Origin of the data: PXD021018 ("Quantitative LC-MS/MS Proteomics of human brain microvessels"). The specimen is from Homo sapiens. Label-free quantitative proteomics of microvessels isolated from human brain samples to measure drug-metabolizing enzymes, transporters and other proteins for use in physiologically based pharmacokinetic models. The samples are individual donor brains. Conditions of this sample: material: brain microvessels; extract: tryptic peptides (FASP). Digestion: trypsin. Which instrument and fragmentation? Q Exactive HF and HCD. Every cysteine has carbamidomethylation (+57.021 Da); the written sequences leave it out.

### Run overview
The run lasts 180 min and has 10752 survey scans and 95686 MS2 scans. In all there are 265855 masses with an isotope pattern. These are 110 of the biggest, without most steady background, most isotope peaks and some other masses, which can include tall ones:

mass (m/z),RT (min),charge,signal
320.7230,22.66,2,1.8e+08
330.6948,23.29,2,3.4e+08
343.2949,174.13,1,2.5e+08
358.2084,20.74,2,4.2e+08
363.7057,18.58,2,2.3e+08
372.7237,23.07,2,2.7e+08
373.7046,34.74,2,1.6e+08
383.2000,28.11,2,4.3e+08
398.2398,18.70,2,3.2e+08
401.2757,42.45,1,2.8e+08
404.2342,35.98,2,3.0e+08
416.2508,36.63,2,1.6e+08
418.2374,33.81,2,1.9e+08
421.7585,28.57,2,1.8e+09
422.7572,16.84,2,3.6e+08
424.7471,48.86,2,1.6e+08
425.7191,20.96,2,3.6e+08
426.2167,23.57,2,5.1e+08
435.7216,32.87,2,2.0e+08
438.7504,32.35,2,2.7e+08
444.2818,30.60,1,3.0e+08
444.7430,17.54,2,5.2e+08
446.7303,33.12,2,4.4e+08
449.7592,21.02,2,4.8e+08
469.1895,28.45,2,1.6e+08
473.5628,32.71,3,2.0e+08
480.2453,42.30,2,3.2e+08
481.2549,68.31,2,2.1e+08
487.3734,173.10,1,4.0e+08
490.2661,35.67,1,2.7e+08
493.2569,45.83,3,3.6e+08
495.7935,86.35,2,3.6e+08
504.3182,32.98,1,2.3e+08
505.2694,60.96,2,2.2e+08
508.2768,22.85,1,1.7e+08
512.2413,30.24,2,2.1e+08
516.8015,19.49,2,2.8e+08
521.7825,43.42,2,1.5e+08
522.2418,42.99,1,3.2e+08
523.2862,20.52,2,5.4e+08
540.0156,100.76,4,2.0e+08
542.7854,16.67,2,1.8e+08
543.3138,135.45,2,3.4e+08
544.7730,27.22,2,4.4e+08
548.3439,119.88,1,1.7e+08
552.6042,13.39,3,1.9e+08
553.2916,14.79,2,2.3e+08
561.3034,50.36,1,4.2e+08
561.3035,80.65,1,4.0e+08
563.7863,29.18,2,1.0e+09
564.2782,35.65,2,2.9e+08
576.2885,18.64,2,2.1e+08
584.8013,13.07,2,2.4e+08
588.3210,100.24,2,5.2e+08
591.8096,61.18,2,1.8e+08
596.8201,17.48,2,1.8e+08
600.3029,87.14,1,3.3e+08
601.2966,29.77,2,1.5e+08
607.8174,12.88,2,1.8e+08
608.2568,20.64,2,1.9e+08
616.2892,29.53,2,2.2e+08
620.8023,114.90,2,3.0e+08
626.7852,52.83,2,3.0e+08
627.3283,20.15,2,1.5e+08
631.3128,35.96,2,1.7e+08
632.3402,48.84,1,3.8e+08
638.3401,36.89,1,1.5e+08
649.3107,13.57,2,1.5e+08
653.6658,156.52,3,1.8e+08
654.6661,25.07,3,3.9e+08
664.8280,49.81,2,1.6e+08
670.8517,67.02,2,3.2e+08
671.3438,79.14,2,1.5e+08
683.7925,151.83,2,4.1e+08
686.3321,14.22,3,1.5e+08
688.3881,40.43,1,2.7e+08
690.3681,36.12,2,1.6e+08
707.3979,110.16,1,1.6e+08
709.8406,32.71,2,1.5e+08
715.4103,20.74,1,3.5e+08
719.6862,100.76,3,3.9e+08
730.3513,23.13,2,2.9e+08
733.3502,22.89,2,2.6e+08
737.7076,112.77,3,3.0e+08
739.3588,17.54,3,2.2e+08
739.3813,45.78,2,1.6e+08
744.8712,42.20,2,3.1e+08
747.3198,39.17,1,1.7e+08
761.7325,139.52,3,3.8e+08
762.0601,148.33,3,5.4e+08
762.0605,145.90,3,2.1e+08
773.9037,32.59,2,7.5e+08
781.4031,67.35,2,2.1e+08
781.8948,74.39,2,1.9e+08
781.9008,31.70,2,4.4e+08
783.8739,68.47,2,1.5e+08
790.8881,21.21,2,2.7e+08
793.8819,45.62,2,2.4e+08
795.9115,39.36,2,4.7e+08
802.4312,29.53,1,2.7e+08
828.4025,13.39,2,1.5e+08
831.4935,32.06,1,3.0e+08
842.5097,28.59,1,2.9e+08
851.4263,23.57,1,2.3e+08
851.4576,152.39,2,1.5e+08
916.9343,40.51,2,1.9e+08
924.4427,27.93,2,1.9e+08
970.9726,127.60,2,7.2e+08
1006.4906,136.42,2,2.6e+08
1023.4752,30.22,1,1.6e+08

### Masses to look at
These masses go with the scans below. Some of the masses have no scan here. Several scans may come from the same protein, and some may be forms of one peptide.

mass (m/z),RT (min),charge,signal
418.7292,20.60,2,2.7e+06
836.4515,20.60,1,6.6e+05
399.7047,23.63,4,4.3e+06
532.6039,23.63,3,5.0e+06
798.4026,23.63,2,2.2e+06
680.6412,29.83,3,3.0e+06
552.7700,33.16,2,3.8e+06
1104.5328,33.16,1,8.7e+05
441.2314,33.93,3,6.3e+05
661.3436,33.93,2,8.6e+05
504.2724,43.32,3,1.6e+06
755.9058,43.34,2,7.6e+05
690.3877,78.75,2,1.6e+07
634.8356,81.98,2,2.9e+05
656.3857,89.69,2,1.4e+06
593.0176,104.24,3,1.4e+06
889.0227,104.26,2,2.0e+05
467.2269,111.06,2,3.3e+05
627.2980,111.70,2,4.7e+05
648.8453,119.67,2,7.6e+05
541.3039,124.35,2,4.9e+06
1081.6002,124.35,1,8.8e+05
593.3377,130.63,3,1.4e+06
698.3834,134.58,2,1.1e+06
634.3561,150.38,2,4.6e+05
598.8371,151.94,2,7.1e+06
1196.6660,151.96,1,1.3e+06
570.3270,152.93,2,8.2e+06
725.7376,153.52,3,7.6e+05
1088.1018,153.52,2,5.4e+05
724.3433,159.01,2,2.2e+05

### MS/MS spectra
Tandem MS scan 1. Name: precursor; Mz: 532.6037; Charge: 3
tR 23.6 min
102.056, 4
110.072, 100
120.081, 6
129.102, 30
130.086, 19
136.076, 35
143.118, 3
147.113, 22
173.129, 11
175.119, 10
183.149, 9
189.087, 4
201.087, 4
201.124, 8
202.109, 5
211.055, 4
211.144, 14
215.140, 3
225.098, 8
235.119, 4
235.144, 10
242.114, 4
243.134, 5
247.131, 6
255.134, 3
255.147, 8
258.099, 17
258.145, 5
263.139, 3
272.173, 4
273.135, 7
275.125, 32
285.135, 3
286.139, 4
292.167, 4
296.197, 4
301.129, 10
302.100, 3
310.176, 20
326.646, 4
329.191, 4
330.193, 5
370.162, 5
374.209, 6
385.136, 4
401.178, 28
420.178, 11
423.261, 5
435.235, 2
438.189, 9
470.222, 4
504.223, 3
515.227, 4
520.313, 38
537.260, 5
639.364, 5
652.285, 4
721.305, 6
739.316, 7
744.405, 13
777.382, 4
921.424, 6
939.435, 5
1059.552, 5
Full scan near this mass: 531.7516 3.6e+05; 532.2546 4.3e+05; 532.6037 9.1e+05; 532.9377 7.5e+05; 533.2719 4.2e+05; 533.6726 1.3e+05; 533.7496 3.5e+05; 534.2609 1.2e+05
Interpretation: HHYVDSISHPLYK 99%
Protein: Norrin (NDP, Q00604)
Peaks accounted for: 110.072 imm(H), 129.102 y1-H2O, 130.086 y1-NH3, 136.076 imm(Y), 147.113 y1, 173.129 internal SI-CO, 183.149 internal PL-CO, 201.124 internal SI, 211.144 internal PL, 225.098 internal SH, 235.119 internal HP, 235.144 internal YV-CO, 247.131 a2, 263.139 internal YV, 273.135 internal HY-CO, 275.125 b2, 292.167 y2-H2O, 301.129 internal HY, 310.176 y2, 326.646 b5++, 329.191 y5++, 370.162 b6++, 374.209 internal PLY, 420.178 b3-H2O, 423.261 y3, 435.235 internal ISHP, 438.189 b3, 470.222 b8++, 515.227 internal HYVD, 520.313 y4, 537.260 b4, 652.285 b5, 721.305 b6-H2O, 739.316 b6, 744.405 y6, 921.424 b8-H2O, 939.435 b8, 1059.552 y9

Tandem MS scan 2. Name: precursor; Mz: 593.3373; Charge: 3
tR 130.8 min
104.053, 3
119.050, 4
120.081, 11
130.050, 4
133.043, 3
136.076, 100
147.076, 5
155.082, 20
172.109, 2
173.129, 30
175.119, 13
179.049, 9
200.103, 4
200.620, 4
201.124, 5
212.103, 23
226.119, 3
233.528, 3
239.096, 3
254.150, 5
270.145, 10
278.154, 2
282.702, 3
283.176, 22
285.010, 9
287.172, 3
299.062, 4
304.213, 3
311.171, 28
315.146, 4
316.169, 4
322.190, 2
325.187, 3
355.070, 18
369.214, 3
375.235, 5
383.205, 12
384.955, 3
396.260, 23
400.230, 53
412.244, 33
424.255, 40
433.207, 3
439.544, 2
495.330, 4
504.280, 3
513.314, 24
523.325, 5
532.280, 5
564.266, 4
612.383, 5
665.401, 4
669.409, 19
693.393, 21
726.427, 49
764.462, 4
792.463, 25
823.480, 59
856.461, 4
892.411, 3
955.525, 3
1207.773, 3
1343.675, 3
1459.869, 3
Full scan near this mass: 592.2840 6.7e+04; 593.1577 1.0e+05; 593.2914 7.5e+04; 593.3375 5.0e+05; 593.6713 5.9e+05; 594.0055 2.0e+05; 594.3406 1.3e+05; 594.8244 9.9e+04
Interpretation: VPGVGLP[Oxidation]GVYPGGVLPGAR 55% or VP[Oxidation]GVGLPGVYPGGVLPGAR 20% or none of these 25%
These differ only in where the modification sits.
Protein: Elastin (ELN, P15502), if the peptide is right
Peaks accounted for (best match): 136.076 imm(Y), 155.082 internal PG, 175.119 y1, 200.620 y4++, 212.103 internal PGG, 226.119 internal PGA, 254.150 b3, 270.145 internal P[Oxidation]GV, 311.171 internal PGVG, 383.205 y4-NH3, 400.230 y4, 412.244 y9++, 424.255 internal PGVGL, 433.207 internal P[Oxidation]GVY, 495.330 a6, 513.314 y5, 523.325 b6, 612.383 y6, 665.401 a8, 669.409 y7, 693.393 b8, 726.427 y8, 764.462 a9, 792.463 b9, 823.480 y9, 955.525 b10

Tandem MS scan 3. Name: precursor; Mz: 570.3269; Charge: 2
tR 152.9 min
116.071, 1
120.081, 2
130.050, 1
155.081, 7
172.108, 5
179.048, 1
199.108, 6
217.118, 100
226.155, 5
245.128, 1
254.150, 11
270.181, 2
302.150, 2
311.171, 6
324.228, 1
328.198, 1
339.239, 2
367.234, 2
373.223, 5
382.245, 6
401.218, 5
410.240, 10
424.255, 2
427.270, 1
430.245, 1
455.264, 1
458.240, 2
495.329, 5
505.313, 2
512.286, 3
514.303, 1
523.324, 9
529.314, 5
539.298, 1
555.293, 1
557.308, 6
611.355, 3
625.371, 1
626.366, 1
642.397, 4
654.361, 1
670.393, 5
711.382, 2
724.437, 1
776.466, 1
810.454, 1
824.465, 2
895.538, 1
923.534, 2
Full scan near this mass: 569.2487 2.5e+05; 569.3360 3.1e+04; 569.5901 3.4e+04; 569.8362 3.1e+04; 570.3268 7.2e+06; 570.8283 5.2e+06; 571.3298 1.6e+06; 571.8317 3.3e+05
Interpretation: FPGVGVLPGVPT 99%
Protein: Elastin (ELN, P15502)
Peaks accounted for: 120.081 imm(F), 155.081 internal PG, 199.108 y2-H2O, 217.118 y2, 245.128 b2, 254.150 internal PGV, 270.181 internal GVL, 302.150 b3, 311.171 internal PGVG, 367.234 internal GVLP, 373.223 a4, 401.218 b4, 410.240 internal PGVGV, 430.245 a5, 458.240 b5, 523.324 internal PGVGVL, 529.314 a6, 539.298 b6-H2O, 557.308 b6, 642.397 a7, 670.393 b7, 824.465 b9, 895.538 a10, 923.534 b10

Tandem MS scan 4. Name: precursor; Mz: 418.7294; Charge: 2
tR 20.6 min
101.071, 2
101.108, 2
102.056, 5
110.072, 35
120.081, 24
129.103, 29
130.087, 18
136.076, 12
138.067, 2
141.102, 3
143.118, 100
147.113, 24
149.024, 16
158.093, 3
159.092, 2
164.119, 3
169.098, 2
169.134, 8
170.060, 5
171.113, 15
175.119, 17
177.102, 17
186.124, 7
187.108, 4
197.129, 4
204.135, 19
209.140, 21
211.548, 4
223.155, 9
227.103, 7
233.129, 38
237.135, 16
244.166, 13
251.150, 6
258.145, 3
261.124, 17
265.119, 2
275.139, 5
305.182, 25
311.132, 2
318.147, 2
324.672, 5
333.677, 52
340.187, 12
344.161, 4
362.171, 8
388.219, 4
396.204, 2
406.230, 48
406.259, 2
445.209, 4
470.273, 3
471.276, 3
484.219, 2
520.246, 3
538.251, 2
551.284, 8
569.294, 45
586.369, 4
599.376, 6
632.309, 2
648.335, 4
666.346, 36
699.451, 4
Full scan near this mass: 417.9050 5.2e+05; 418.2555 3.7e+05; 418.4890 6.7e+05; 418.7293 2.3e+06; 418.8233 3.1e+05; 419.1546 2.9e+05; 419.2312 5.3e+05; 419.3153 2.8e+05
Interpretation: GLPYTTGK 99%
Protein: Elastin (ELN, P15502)
Peaks accounted for: 101.108 imm(K), 129.103 y1-H2O, 130.087 y1-NH3, 136.076 imm(Y), 143.118 a2, 147.113 y1, 171.113 b2, 186.124 y2-H2O, 187.108 y2-NH3, 204.135 y2, 233.129 internal PY-CO, 261.124 internal PY, 265.119 internal YT, 305.182 y3, 324.672 y6-H2O++, 333.677 y6++, 344.161 internal PYT-H2O, 362.171 internal PYT, 388.219 y4-H2O, 406.230 y4, 551.284 y5-H2O, 569.294 y5, 648.335 y6-H2O, 666.346 y6

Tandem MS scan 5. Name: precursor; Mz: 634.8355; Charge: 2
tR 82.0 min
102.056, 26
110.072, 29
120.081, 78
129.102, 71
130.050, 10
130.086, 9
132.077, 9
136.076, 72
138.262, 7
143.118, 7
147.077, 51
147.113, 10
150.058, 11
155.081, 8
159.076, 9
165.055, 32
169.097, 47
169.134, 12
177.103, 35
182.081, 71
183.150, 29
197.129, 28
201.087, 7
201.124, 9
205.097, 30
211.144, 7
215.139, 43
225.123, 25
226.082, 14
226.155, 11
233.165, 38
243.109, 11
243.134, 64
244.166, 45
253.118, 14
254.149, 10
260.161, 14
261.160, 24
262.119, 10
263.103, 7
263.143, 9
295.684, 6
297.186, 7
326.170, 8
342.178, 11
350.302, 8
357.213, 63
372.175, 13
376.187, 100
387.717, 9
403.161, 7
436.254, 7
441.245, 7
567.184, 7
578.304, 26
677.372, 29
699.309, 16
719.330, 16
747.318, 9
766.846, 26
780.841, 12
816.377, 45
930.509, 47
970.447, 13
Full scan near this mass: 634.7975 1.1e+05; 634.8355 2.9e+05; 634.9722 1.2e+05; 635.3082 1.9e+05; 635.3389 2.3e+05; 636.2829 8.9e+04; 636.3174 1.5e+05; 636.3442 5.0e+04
Interpretation: NQVVHVPLEAY 99%
Protein: Serine/threonine-protein kinase MRCK beta (CDC42BPB, Q9Y5S2)
Peaks accounted for: 102.056 imm(E), 110.072 imm(H), 136.076 imm(Y), 182.081 y1, 226.082 b2-NH3, 243.109 b2, 253.118 y2, 342.178 b3, 387.717 b7++, 441.245 b4, 578.304 b5, 677.372 b6

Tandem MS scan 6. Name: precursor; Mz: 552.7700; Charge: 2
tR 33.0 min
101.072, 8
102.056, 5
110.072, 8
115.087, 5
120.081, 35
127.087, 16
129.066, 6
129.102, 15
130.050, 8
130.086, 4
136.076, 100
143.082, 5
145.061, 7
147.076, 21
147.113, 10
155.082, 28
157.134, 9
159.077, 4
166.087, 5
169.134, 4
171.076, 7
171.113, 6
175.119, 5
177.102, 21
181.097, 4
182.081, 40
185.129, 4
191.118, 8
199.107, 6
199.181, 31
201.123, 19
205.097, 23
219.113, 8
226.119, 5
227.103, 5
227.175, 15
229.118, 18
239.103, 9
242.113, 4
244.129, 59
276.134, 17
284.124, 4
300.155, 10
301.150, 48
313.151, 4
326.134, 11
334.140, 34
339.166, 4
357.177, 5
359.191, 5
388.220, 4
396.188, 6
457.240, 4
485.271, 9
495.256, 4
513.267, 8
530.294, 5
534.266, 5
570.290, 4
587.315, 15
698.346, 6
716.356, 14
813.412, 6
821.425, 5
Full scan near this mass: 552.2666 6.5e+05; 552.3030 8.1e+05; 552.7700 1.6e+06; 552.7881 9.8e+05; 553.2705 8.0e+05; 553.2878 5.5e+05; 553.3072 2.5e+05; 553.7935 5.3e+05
Interpretation: AGYPTGTGVGPQ 99%
Protein: Elastin (ELN, P15502)
Peaks accounted for: 101.072 a2, 129.066 b2, 130.050 y1-NH3, 136.076 imm(Y), 147.076 y1, 226.119 y2-H2O, 227.103 y2-NH3, 244.129 y2, 284.124 y3-NH3, 301.150 y3, 357.177 internal PTGT, 457.240 y5, 513.267 internal PTGTGV, 698.346 y8-H2O, 716.356 y8, 813.412 y9

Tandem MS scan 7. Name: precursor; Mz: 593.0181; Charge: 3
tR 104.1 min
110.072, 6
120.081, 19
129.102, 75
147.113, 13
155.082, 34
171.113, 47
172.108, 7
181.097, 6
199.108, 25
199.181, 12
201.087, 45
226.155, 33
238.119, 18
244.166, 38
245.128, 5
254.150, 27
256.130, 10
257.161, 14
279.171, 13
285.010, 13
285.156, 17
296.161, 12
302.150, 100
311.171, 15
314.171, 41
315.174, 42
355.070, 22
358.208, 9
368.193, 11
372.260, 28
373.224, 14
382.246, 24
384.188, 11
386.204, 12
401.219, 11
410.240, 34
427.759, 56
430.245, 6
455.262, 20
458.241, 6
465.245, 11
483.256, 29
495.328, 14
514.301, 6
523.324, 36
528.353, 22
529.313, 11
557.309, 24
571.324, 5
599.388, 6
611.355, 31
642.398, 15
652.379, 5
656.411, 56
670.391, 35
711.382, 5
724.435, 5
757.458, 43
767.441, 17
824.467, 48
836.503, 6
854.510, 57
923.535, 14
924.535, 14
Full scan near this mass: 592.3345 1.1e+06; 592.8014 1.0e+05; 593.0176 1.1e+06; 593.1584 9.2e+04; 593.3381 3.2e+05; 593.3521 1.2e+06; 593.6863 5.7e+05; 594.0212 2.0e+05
Relative to scan 3, this peptide measures about 637.39 Da heavier. Recurring here: scan 3's b2, b3, b4, b5, b6, b7, b9 and b10. Moved by the same mass: scan 3's y2 to 854.510 (y9 here).
Interpretation: FPGVGVLPGVPTGAGVKPK 95%
Protein: Elastin (ELN, P15502)
Peaks accounted for: 120.081 imm(F), 129.102 y1-H2O, 147.113 y1, 155.082 internal PG, 171.113 internal PT-CO, 181.097 internal PT-H2O, 199.108 internal PT, 226.155 y2-H2O, 238.119 internal PTG-H2O, 244.166 y2, 245.128 b2, 254.150 internal PGV, 256.130 internal PTG, 285.156 internal GAGV, 302.150 b3, 311.171 internal PGVG, 372.260 y3, 373.224 a4, 382.246 internal GVKP, 384.188 internal PTGAG, 401.219 b4, 410.240 internal PGVGV, 427.759 y9++, 430.245 a5, 458.241 b5, 483.256 internal PTGAGV, 523.324 internal PGVGVL, 528.353 y5, 529.313 a6, 557.309 b6, 599.388 y6, 642.398 a7, 652.379 b7-H2O, 656.411 y7, 670.391 b7, 757.458 y8, 767.441 b8, 824.467 b9, 836.503 y9-H2O, 854.510 y9, 923.535 b10, 924.535 b10 13C

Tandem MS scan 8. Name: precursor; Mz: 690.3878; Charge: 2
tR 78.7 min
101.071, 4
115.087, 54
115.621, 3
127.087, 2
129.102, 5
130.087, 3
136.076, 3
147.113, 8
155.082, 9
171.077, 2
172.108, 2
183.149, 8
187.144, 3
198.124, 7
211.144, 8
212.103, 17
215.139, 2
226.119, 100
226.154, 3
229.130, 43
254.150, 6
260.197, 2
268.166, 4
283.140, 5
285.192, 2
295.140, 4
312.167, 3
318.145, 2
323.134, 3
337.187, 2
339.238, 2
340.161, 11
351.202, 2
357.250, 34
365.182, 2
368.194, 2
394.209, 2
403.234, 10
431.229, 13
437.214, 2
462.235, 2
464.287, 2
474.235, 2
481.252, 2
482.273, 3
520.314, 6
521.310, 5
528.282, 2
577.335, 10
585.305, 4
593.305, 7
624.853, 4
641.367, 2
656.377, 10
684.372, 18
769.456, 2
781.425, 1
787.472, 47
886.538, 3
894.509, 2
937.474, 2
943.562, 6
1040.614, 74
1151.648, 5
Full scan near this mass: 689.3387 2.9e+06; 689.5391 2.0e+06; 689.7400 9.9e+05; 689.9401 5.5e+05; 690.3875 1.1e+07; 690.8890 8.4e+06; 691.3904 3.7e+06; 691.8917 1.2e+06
Interpretation: GGPQPGVPLGYPIK 99%
Protein: Elastin (ELN, P15502)
Peaks accounted for: 101.071 imm(Q), 129.102 y1-H2O, 130.087 y1-NH3, 136.076 imm(Y), 147.113 y1, 212.103 b3, 254.150 internal PGV, 260.197 y2, 268.166 internal PLG, 283.140 internal GPQ, 312.167 a4, 318.145 internal GYP, 323.134 b4-NH3, 339.238 y3-H2O, 340.161 b4, 351.202 internal PGVP, 357.250 y3, 431.229 internal PLGY, 437.214 b5, 464.287 internal PGVPL, 520.314 y4, 521.310 internal PGVPLG, 528.282 internal PLGYP, 577.335 y5, 593.305 b7, 624.853 y12-NH3++, 641.367 internal PLGYPI, 787.472 y7, 886.538 y8, 943.562 y9, 1040.614 y10, 1151.648 y11-NH3

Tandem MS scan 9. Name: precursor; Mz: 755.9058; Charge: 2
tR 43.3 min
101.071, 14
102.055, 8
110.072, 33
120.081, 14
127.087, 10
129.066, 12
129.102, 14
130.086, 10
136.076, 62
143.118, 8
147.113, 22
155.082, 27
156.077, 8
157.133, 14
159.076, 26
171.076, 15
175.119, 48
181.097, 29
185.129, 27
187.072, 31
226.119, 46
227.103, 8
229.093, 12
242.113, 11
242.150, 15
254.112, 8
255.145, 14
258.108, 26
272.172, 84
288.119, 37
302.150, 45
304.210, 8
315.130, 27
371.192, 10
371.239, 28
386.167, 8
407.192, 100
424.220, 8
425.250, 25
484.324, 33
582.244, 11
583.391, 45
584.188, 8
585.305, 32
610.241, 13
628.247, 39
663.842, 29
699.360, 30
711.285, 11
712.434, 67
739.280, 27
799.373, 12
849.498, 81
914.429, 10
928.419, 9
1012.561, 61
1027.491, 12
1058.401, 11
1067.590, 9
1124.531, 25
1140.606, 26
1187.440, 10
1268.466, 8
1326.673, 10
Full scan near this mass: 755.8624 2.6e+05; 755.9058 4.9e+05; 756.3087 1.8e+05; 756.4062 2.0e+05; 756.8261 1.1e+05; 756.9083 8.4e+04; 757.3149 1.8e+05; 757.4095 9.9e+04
Interpretation: LAGEQYHEVLVPR 99%
Protein: Tenascin-R (TNR, Q92752)
Peaks accounted for: 101.071 imm(Q), 102.055 imm(E), 110.072 imm(H), 129.066 internal AG, 136.076 imm(Y), 157.133 a2, 159.076 internal GE-CO, 175.119 y1, 185.129 b2, 187.072 internal GE, 242.150 b3, 255.145 y2-NH3, 258.108 internal EQ, 272.172 y2, 315.130 internal GEQ, 371.192 b4, 371.239 y3, 386.167 internal AGEQ, 425.250 y7++, 484.324 y4, 583.391 y5, 663.842 y11++, 699.360 y12++, 712.434 y6, 799.373 b7, 849.498 y7, 928.419 b8, 1012.561 y8, 1027.491 b9, 1140.606 y9, 1326.673 y11

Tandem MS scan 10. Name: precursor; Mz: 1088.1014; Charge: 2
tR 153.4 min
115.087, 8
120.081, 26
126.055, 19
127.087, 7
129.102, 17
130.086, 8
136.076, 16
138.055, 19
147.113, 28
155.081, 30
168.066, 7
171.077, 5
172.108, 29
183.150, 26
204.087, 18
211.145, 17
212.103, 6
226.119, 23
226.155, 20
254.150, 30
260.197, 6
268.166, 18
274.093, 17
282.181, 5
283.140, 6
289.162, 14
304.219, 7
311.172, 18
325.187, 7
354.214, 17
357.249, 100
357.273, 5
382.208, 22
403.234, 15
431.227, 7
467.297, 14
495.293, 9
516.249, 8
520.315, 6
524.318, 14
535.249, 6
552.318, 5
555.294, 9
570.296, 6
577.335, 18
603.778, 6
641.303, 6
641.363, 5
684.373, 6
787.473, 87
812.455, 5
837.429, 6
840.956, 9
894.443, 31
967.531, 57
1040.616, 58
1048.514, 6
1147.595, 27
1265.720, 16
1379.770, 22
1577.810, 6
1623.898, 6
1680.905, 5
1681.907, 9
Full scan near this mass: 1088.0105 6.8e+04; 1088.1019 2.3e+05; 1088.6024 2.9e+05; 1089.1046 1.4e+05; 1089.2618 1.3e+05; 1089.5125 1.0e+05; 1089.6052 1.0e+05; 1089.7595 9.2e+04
Relative to scan 8, the neutral mass is about 795.43 Da heavier. Shared peaks include scan 8's y1, y2, y3, y4, y5, y7 and y10.
Interpretation: AGIPGVGPFGGPQPGVPLGYPIK 99%
Protein: Elastin (ELN, P15502)
Peaks accounted for: 120.081 imm(F), 127.087 internal PG-CO, 129.102 y1-H2O, 130.086 y1-NH3, 136.076 imm(Y), 147.113 y1, 155.081 internal PG, 183.150 internal IP-CO, 211.145 internal IP, 212.103 internal GGP, 226.119 internal PQ, 254.150 internal PGV, 260.197 y2, 268.166 internal GIP, 283.140 internal GPQ, 311.172 internal PGVG, 325.187 internal GIPG, 357.249 y3, 382.208 internal QPGV, 431.227 internal PLGY, 467.297 a6, 495.293 b6, 520.315 y4, 524.318 a7, 552.318 b7, 555.294 internal PGVGPF, 577.335 y5, 641.363 internal PLGYPI, 787.473 y7, 812.455 y16++, 840.956 y17++, 967.531 y20++, 1040.616 y10, 1265.720 y12, 1379.770 y14, 1623.898 y16, 1680.905 y17, 1681.907 y17 13C

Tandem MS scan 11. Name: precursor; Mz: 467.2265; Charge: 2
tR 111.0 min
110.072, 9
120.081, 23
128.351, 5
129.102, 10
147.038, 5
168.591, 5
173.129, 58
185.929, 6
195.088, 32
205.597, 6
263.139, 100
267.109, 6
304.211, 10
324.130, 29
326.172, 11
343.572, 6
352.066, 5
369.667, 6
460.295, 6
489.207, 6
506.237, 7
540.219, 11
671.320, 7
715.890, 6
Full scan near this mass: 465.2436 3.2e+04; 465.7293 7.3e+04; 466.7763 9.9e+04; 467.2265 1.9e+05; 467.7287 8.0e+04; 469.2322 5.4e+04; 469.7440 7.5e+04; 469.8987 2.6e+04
Interpretation: GHEFSIPF 45% or none of these 55%
Protein: Tenascin-R (TNR, Q92752), if the peptide is right
Peaks accounted for: 110.072 imm(H), 120.081 imm(F), 195.088 b2, 263.139 y2, 267.109 internal HE, 324.130 b3, 540.219 b5-H2O, 671.320 b6

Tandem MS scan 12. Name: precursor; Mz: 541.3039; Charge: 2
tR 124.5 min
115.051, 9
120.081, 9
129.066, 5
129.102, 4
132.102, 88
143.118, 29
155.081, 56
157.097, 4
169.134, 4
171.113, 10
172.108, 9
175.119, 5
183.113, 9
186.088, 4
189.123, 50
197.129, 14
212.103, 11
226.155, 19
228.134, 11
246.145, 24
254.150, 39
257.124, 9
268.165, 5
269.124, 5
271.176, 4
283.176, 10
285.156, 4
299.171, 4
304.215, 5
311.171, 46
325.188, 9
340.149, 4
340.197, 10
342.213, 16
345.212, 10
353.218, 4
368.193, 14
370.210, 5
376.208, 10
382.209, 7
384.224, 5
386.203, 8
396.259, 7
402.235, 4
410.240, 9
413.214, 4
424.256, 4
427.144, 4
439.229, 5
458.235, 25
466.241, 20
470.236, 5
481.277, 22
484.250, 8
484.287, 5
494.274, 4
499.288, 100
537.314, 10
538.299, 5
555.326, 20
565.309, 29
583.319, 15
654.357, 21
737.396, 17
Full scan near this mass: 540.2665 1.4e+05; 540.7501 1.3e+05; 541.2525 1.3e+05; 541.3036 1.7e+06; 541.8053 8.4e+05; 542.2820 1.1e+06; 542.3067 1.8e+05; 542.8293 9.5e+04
Interpretation: AGAGLGGVPGVGGL 99%
Protein: Elastin (ELN, P15502)
Peaks accounted for: 115.051 internal GG, 129.066 b2, 129.102 internal GV-CO, 132.102 y1, 155.081 internal PG, 157.097 internal GV, 169.134 internal VP-CO, 171.113 y2-H2O, 172.108 a3, 186.088 internal GAG, 189.123 y2, 197.129 internal VP, 228.134 y3-H2O, 246.145 y3, 254.150 internal GVP, 257.124 b4, 285.156 internal GLGG, 299.171 internal GAGL, 311.171 internal GGVP, 342.213 a5, 345.212 y4, 353.218 internal VPGV, 368.193 internal PGVGG, 370.210 b5, 402.235 y5, 466.241 b7-H2O, 484.250 b7, 499.288 y6, 555.326 a8, 565.309 b8-H2O, 583.319 b8, 737.396 b10

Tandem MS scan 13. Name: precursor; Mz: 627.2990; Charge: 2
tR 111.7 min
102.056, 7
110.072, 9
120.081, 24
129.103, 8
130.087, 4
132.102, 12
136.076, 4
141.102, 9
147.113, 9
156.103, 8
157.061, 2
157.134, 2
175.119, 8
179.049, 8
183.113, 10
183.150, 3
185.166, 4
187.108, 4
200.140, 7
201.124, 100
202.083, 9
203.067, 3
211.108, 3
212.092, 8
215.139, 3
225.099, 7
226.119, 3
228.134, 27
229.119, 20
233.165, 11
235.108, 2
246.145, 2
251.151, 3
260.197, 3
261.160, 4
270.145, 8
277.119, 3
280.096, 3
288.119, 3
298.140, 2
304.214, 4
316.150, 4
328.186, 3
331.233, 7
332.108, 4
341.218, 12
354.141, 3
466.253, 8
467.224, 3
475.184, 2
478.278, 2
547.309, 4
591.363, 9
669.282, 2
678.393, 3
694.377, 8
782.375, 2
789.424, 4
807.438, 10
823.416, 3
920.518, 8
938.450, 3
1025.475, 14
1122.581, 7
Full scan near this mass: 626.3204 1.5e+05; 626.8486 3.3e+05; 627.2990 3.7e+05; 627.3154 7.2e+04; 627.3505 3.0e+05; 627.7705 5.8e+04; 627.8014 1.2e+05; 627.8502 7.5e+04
Interpretation: DISDEFSEAIK 99%
Protein: EH domain-containing protein 4 (EHD4, Q9H223)
Peaks accounted for: 102.056 imm(E), 120.081 imm(F), 129.103 y1-H2O, 130.087 y1-NH3, 147.113 y1, 201.124 a2, 203.067 internal SD, 211.108 b2-H2O, 229.119 b2, 235.108 internal FS, 260.197 y2, 277.119 internal EF, 288.119 internal SEA, 298.140 b3-H2O, 316.150 b3, 331.233 y3, 332.108 internal SDE, 547.309 y5, 694.377 y6, 823.416 y7, 938.450 y8, 1025.475 y9

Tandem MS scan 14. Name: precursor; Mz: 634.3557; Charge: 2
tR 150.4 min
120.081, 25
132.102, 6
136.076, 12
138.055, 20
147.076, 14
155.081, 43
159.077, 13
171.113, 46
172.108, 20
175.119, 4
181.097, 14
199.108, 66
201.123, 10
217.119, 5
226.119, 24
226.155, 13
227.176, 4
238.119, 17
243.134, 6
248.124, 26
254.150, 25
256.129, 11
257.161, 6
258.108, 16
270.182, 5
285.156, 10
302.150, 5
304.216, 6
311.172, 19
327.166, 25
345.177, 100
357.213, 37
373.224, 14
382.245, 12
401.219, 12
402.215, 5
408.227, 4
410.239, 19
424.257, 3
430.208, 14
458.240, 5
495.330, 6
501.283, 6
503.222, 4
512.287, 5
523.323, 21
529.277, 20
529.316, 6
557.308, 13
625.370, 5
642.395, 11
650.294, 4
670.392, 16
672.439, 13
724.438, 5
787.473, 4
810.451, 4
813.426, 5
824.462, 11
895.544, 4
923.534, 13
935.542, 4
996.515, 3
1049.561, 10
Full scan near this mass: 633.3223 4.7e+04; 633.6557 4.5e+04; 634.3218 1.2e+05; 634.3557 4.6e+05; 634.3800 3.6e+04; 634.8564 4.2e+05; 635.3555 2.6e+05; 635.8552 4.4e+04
Against scan 3, the neutral mass is about 128.06 Da heavier. Shared peaks include that scan's b3, b4, b5, b6, b7, b9 and b10. Shifted by that mass: that scan's y2 to 345.177 (y4 here).
Interpretation: FPGVGVLPGVPTGA 99%
Protein: Elastin (ELN, P15502)
Peaks accounted for: 120.081 imm(F), 147.076 y2, 238.119 internal PTG-H2O, 248.124 y3, 254.150 internal PGV, 256.129 internal PTG, 270.182 internal GVL, 302.150 b3, 311.172 internal PGVG, 327.166 y4-H2O, 345.177 y4, 373.224 a4, 401.219 b4, 410.239 internal PGVGV, 458.240 b5, 523.323 internal PGVGVL, 529.316 a6, 557.308 b6, 642.395 a7, 670.392 b7, 824.462 b9, 895.544 a10, 923.534 b10

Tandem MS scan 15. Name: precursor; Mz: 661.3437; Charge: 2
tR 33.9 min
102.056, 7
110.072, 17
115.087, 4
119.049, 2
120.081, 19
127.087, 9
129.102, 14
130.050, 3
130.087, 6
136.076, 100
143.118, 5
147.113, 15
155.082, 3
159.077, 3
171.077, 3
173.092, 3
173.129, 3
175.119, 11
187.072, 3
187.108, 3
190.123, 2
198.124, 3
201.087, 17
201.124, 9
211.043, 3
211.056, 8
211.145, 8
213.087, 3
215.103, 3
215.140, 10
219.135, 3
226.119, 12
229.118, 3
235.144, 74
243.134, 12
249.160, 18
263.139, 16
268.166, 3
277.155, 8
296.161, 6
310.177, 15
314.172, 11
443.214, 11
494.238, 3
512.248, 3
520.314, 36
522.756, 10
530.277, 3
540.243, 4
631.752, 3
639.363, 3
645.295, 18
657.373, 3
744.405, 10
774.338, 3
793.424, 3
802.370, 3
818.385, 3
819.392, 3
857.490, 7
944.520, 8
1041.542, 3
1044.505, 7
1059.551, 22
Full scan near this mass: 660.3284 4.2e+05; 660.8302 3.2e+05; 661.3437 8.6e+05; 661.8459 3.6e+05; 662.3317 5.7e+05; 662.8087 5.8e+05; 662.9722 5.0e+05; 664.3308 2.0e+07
Compared with scan 1, the neutral mass is about 274.12 Da lighter. The peaks in common include scan 1's y1, y2, y4, y6 and y9. Shifted by that mass: that scan's b4 to 263.139 (b2 here).
Interpretation: YVDSISHPLYK 99%
Protein: Norrin (NDP, Q00604)
Peaks accounted for: 110.072 imm(H), 129.102 y1-H2O, 130.087 y1-NH3, 136.076 imm(Y), 147.113 y1, 173.129 internal SI-CO, 187.108 internal VD-CO, 201.124 internal SI, 211.145 internal PL, 215.103 internal VD, 235.144 a2, 249.160 internal LY-CO, 263.139 b2, 277.155 internal LY, 310.177 y2, 520.314 y4, 530.277 y9++, 657.373 y5, 744.405 y6, 802.370 b7, 857.490 y7, 944.520 y8, 1041.542 y9-H2O, 1059.551 y9

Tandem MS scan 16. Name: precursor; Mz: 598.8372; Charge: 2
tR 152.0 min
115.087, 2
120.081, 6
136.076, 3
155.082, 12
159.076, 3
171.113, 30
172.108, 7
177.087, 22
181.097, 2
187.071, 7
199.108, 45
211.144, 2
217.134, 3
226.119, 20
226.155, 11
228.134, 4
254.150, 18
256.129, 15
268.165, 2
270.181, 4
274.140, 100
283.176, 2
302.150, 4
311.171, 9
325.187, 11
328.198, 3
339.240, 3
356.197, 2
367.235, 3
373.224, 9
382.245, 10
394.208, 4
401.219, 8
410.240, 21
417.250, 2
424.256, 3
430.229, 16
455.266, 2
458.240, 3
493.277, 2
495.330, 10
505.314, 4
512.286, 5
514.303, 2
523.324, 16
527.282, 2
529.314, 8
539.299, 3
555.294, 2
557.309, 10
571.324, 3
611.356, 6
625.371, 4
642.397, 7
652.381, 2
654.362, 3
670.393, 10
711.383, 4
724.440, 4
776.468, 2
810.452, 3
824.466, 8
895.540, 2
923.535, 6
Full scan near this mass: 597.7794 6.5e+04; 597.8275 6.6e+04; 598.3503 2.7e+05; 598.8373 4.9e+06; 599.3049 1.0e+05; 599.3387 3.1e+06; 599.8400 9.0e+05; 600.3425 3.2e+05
Relative to scan 3, the neutral mass is about 57.02 Da heavier. Recurring here: that scan's b3, b4, b5, b6, b7, b9 and b10. Moved by the same mass: scan 3's y2 to 274.140 (y3 here).
Interpretation: FPGVGVLPGVPTG 99%
Protein: Elastin (ELN, P15502)
Peaks accounted for: 120.081 imm(F), 159.076 y2-H2O, 177.087 y2, 217.134 a2, 254.150 internal PGV, 256.129 y3-H2O, 268.165 internal LPG, 270.181 internal GVL, 274.140 y3, 302.150 b3, 311.171 internal PGVG, 367.235 internal GVLP, 373.224 a4, 401.219 b4, 410.240 internal PGVGV, 430.229 y5, 458.240 b5, 523.324 internal PGVGVL, 527.282 y6, 529.314 a6, 539.299 b6-H2O, 557.309 b6, 642.397 a7, 652.381 b7-H2O, 670.393 b7, 824.466 b9, 895.540 a10, 923.535 b10

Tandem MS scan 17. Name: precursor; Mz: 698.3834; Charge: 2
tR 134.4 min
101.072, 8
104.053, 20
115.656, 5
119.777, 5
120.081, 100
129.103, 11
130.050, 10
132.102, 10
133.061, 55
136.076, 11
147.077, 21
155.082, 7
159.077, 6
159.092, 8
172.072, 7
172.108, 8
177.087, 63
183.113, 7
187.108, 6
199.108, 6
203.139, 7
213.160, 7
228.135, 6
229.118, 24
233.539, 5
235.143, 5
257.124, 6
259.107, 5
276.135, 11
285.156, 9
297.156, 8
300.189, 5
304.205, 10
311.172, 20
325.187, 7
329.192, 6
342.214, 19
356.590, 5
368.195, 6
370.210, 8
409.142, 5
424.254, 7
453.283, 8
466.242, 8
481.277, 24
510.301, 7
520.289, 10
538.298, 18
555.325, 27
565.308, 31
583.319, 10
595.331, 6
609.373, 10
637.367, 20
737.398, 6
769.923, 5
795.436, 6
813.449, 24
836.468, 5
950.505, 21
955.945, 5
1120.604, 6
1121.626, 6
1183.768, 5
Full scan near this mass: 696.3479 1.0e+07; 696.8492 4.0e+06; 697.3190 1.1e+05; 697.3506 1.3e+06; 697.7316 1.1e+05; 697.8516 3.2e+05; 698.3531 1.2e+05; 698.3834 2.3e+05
Compared with scan 12, the neutral mass is about 314.16 Da heavier. Shared peaks include that scan's b4, b5, b8 and b10. Shifted by that mass: scan 12's y6 to 813.449 (y10 here).
Interpretation: AGAGLGGVPGVGGLGVSA 90%
Protein: Elastin (ELN, P15502)
Peaks accounted for: 101.072 a2, 159.077 y2-H2O, 172.108 a3, 177.087 y2, 228.135 internal GLG, 257.124 b4, 285.156 internal GLGG, 311.172 internal GGVP, 342.214 a5, 368.195 internal PGVGG, 370.210 b5, 466.242 b7-H2O, 481.277 internal PGVGGL, 555.325 a8, 565.308 b8-H2O, 583.319 b8, 737.398 b10, 795.436 y10-H2O, 813.449 y10, 836.468 b11, 950.505 b13, 1120.604 b15, 1121.626 y14-H2O

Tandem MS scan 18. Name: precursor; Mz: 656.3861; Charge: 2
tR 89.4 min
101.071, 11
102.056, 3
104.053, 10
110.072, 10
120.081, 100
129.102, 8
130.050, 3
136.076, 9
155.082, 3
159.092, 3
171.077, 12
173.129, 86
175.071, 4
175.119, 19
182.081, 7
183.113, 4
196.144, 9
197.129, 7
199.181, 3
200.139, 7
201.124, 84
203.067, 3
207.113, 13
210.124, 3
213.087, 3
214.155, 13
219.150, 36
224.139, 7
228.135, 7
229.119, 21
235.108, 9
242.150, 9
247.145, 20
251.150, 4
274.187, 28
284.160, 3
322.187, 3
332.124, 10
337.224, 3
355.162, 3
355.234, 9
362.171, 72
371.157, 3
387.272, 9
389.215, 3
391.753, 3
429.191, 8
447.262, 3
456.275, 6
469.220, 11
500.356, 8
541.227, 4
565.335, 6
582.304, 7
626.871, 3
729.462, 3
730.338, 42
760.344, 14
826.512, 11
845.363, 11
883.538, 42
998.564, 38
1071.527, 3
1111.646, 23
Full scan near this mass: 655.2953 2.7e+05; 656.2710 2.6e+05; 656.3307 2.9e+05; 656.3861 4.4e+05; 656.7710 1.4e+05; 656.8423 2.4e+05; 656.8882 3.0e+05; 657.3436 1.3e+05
Interpretation: TVIDGPTQILVR 99%
Protein: Tenascin-R (TNR, Q92752)
Peaks accounted for: 101.071 imm(Q), 173.129 a2, 175.119 y1, 183.113 b2-H2O, 201.124 b2, 274.187 y2, 355.234 internal QIL, 371.157 internal DGPT, 387.272 y3, 500.356 y4, 729.462 y6, 826.512 y7, 883.538 y8, 998.564 y9, 1111.646 y10

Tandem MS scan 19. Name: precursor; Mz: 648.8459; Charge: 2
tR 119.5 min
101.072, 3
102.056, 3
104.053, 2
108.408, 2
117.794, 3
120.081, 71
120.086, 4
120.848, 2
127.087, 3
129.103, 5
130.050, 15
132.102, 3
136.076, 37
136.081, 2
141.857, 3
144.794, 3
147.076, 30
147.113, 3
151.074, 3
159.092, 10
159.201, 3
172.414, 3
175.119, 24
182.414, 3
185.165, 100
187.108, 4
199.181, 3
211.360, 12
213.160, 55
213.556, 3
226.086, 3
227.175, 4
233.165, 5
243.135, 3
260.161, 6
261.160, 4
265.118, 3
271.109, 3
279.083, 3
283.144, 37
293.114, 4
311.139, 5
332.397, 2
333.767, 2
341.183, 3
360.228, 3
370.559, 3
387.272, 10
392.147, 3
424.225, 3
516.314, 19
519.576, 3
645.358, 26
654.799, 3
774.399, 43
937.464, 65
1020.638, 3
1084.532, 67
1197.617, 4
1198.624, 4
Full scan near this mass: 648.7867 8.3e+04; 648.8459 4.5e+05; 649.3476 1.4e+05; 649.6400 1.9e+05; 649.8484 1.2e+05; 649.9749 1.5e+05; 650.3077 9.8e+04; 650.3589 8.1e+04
Interpretation: VLFYEEELVR 99%
Protein: Serine/threonine-protein kinase MRCK beta (CDC42BPB, Q9Y5S2)
Peaks accounted for: 102.056 imm(E), 120.081 imm(F), 136.076 imm(Y), 175.119 y1, 185.165 a2, 213.160 b2, 233.165 internal LF-CO, 243.135 internal EL, 261.160 internal LF, 265.118 internal YE-CO, 283.144 internal FY-CO, 293.114 internal YE, 311.139 internal FY, 360.228 b3, 387.272 y3, 424.225 internal LFY, 516.314 y4, 645.358 y5, 774.399 y6, 937.464 y7, 1084.532 y8, 1197.617 y9, 1198.624 y9 13C

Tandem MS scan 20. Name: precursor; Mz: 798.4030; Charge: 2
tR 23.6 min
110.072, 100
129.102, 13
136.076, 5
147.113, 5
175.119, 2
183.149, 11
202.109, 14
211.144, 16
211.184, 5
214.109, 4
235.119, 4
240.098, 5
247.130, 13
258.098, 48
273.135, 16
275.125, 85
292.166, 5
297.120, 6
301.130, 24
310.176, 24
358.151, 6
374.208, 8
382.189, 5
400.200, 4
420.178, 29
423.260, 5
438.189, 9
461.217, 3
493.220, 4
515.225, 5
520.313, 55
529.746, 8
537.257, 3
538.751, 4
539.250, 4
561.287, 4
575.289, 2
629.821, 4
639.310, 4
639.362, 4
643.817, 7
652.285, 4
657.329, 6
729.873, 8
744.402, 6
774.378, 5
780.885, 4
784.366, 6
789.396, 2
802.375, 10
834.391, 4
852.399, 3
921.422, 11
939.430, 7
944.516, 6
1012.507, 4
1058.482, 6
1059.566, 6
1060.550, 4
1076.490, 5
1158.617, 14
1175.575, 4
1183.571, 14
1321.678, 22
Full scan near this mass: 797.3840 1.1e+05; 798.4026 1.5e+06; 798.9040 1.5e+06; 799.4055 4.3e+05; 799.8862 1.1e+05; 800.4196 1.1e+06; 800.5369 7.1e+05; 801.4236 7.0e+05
The same neutral mass as scan 1, in a different charge state and at about the same time. Recurring here: that scan's b4, b5, b8, y1, y2, y3, y4 and y6.
Interpretation: HHYVDSISHPLYK 99%
Protein: Norrin (NDP, Q00604)
Peaks accounted for: 110.072 imm(H), 129.102 y1-H2O, 136.076 imm(Y), 147.113 y1, 183.149 internal PL-CO, 211.144 internal PL, 235.119 internal HP, 247.130 a2, 273.135 internal HY-CO, 275.125 b2, 292.166 y2-H2O, 301.130 internal HY, 310.176 y2, 374.208 internal PLY, 400.200 internal HYV, 420.178 b3-H2O, 423.260 y3, 438.189 b3, 461.217 b8-H2O++, 515.225 internal HYVD, 520.313 y4, 529.746 b9-H2O++, 537.257 b4, 538.751 b9++, 539.250 b9++ 13C, 643.817 b11++, 652.285 b5, 729.873 y12++, 744.402 y6, 789.396 p-H2O++, 834.391 b7-H2O, 852.399 b7, 921.422 b8-H2O, 939.430 b8, 944.516 y8, 1058.482 b9-H2O, 1076.490 b9, 1158.617 y10, 1321.678 y11

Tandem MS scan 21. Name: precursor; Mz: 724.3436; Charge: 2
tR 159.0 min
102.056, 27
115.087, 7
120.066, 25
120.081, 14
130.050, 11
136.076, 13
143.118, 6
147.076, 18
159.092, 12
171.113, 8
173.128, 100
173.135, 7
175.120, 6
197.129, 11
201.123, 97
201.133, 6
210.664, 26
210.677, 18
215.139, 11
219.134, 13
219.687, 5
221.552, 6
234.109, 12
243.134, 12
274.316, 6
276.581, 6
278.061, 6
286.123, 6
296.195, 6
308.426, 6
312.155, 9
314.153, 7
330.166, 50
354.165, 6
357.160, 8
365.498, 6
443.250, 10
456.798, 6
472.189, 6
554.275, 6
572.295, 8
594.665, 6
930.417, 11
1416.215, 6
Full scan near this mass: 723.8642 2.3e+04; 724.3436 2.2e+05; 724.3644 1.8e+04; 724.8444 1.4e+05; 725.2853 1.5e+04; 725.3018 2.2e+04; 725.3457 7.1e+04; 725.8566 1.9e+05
Interpretation: SIELEWDGPMAVT 99%
Protein: Tenascin-R (TNR, Q92752)
Peaks accounted for: 102.056 y1-H2O, 120.066 y1, 143.118 internal AV-CO, 159.092 imm(W), 171.113 internal AV, 173.128 a2, 201.123 b2, 215.139 internal IE-CO, 219.134 y2, 243.134 internal IE, 286.123 internal GPM, 312.155 b3-H2O, 330.166 b3, 357.160 internal GPMA, 443.250 b4, 572.295 b5, 930.417 b8

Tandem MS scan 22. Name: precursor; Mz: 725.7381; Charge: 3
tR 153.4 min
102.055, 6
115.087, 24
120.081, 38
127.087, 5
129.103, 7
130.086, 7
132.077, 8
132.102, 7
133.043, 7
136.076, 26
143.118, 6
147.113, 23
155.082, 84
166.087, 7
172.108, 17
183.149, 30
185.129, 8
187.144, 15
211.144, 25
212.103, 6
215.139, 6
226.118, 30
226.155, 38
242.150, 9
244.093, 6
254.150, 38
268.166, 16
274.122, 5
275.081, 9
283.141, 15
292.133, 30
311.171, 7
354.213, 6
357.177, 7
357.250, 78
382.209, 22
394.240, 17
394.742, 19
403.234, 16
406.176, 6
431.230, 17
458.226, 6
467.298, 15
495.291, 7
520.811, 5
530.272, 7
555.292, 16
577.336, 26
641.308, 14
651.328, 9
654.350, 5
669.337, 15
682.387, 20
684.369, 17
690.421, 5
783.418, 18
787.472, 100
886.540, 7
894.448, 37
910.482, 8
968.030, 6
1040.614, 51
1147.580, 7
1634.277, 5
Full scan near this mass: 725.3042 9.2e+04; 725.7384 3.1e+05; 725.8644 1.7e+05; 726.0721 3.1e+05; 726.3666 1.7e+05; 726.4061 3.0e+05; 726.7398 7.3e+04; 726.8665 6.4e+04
Same neutral mass as scan 10, at another charge and at about the same time. The peaks in common include that scan's b6, y1, y3, y5, y7 and y10.
Interpretation: AGIPGVGPFGGPQPGVPLGYPIK 90%
Protein: Elastin (ELN, P15502)
Peaks accounted for: 120.081 imm(F), 129.103 y1-H2O, 130.086 y1-NH3, 136.076 imm(Y), 147.113 y1, 212.103 internal GGP, 242.150 b3, 254.150 internal PGV, 268.166 internal GIP, 283.141 internal GPQ, 311.171 internal PGVG, 357.250 y3, 382.209 internal QPGV, 394.240 y7++, 431.230 internal PLGY, 467.298 a6, 495.291 b6, 520.811 y10++, 555.292 internal PGVGPF, 577.336 y5, 690.421 y6, 787.472 y7, 886.540 y8, 910.482 b11, 1040.614 y10

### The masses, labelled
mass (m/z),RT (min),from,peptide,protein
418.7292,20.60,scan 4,GLPYTTGK,ELN
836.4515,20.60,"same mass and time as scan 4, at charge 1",GLPYTTGK,ELN
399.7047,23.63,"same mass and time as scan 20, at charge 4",HHYVDSISHPLYK,NDP
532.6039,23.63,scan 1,HHYVDSISHPLYK,NDP
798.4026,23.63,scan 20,HHYVDSISHPLYK,NDP
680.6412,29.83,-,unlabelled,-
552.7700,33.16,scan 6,AGYPTGTGVGPQ,ELN
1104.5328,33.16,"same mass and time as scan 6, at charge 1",AGYPTGTGVGPQ,ELN
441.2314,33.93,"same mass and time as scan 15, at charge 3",YVDSISHPLYK,NDP
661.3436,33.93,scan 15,YVDSISHPLYK,NDP
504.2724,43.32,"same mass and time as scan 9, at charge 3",LAGEQYHEVLVPR,TNR
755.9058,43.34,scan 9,LAGEQYHEVLVPR,TNR
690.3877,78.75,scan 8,GGPQPGVPLGYPIK,ELN
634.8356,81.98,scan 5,NQVVHVPLEAY,CDC42BPB
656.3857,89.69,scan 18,TVIDGPTQILVR,TNR
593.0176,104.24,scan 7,FPGVGVLPGVPTGAGVKPK,ELN
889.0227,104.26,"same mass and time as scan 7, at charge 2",FPGVGVLPGVPTGAGVKPK,ELN
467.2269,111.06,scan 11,GHEFSIPF (only a guess),"TNR, if the peptide is right"
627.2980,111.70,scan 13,DISDEFSEAIK,EHD4
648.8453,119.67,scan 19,VLFYEEELVR,CDC42BPB
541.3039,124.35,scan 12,AGAGLGGVPGVGGL,ELN
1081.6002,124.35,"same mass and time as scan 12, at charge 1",AGAGLGGVPGVGGL,ELN
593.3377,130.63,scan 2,VPGVGLP[Oxidation]GVYPGGVLPGAR (uncertain),"ELN, if the peptide is right"
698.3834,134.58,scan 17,AGAGLGGVPGVGGLGVSA,ELN
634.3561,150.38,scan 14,FPGVGVLPGVPTGA,ELN
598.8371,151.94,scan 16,FPGVGVLPGVPTG,ELN
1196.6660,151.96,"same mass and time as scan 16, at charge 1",FPGVGVLPGVPTG,ELN
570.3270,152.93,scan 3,FPGVGVLPGVPT,ELN
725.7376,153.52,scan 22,AGIPGVGPFGGPQPGVPLGYPIK,ELN
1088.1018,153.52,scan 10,AGIPGVGPFGGPQPGVPLGYPIK,ELN
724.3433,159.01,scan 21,SIELEWDGPMAVT,TNR

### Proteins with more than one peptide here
- Scans 1, 15 and 20: 2 peptides of Norrin (NDP, Q00604). These scans cover residues 42-54 of its 133 residues.
- Scans 3, 4, 6, 7, 8, 10, 12, 14, 16, 17 and 22: 10 peptides of Elastin (ELN, P15502). These scans cover residues 108-125, 160-178, 187-209, 218-225 and 242-253 of its 786 residues. Scan 2 may belong here too.
- Scans 5 and 19: 2 peptides of Serine/threonine-protein kinase MRCK beta (CDC42BPB, Q9Y5S2). These scans cover residues 694-703 and 1223-1233 of its 1711 residues.
- Scans 9, 18 and 21: 3 peptides of Tenascin-R (TNR, Q92752). These scans cover residues 341-353, 502-513 and 631-643 of its 1358 residues. Scan 11 may belong here too.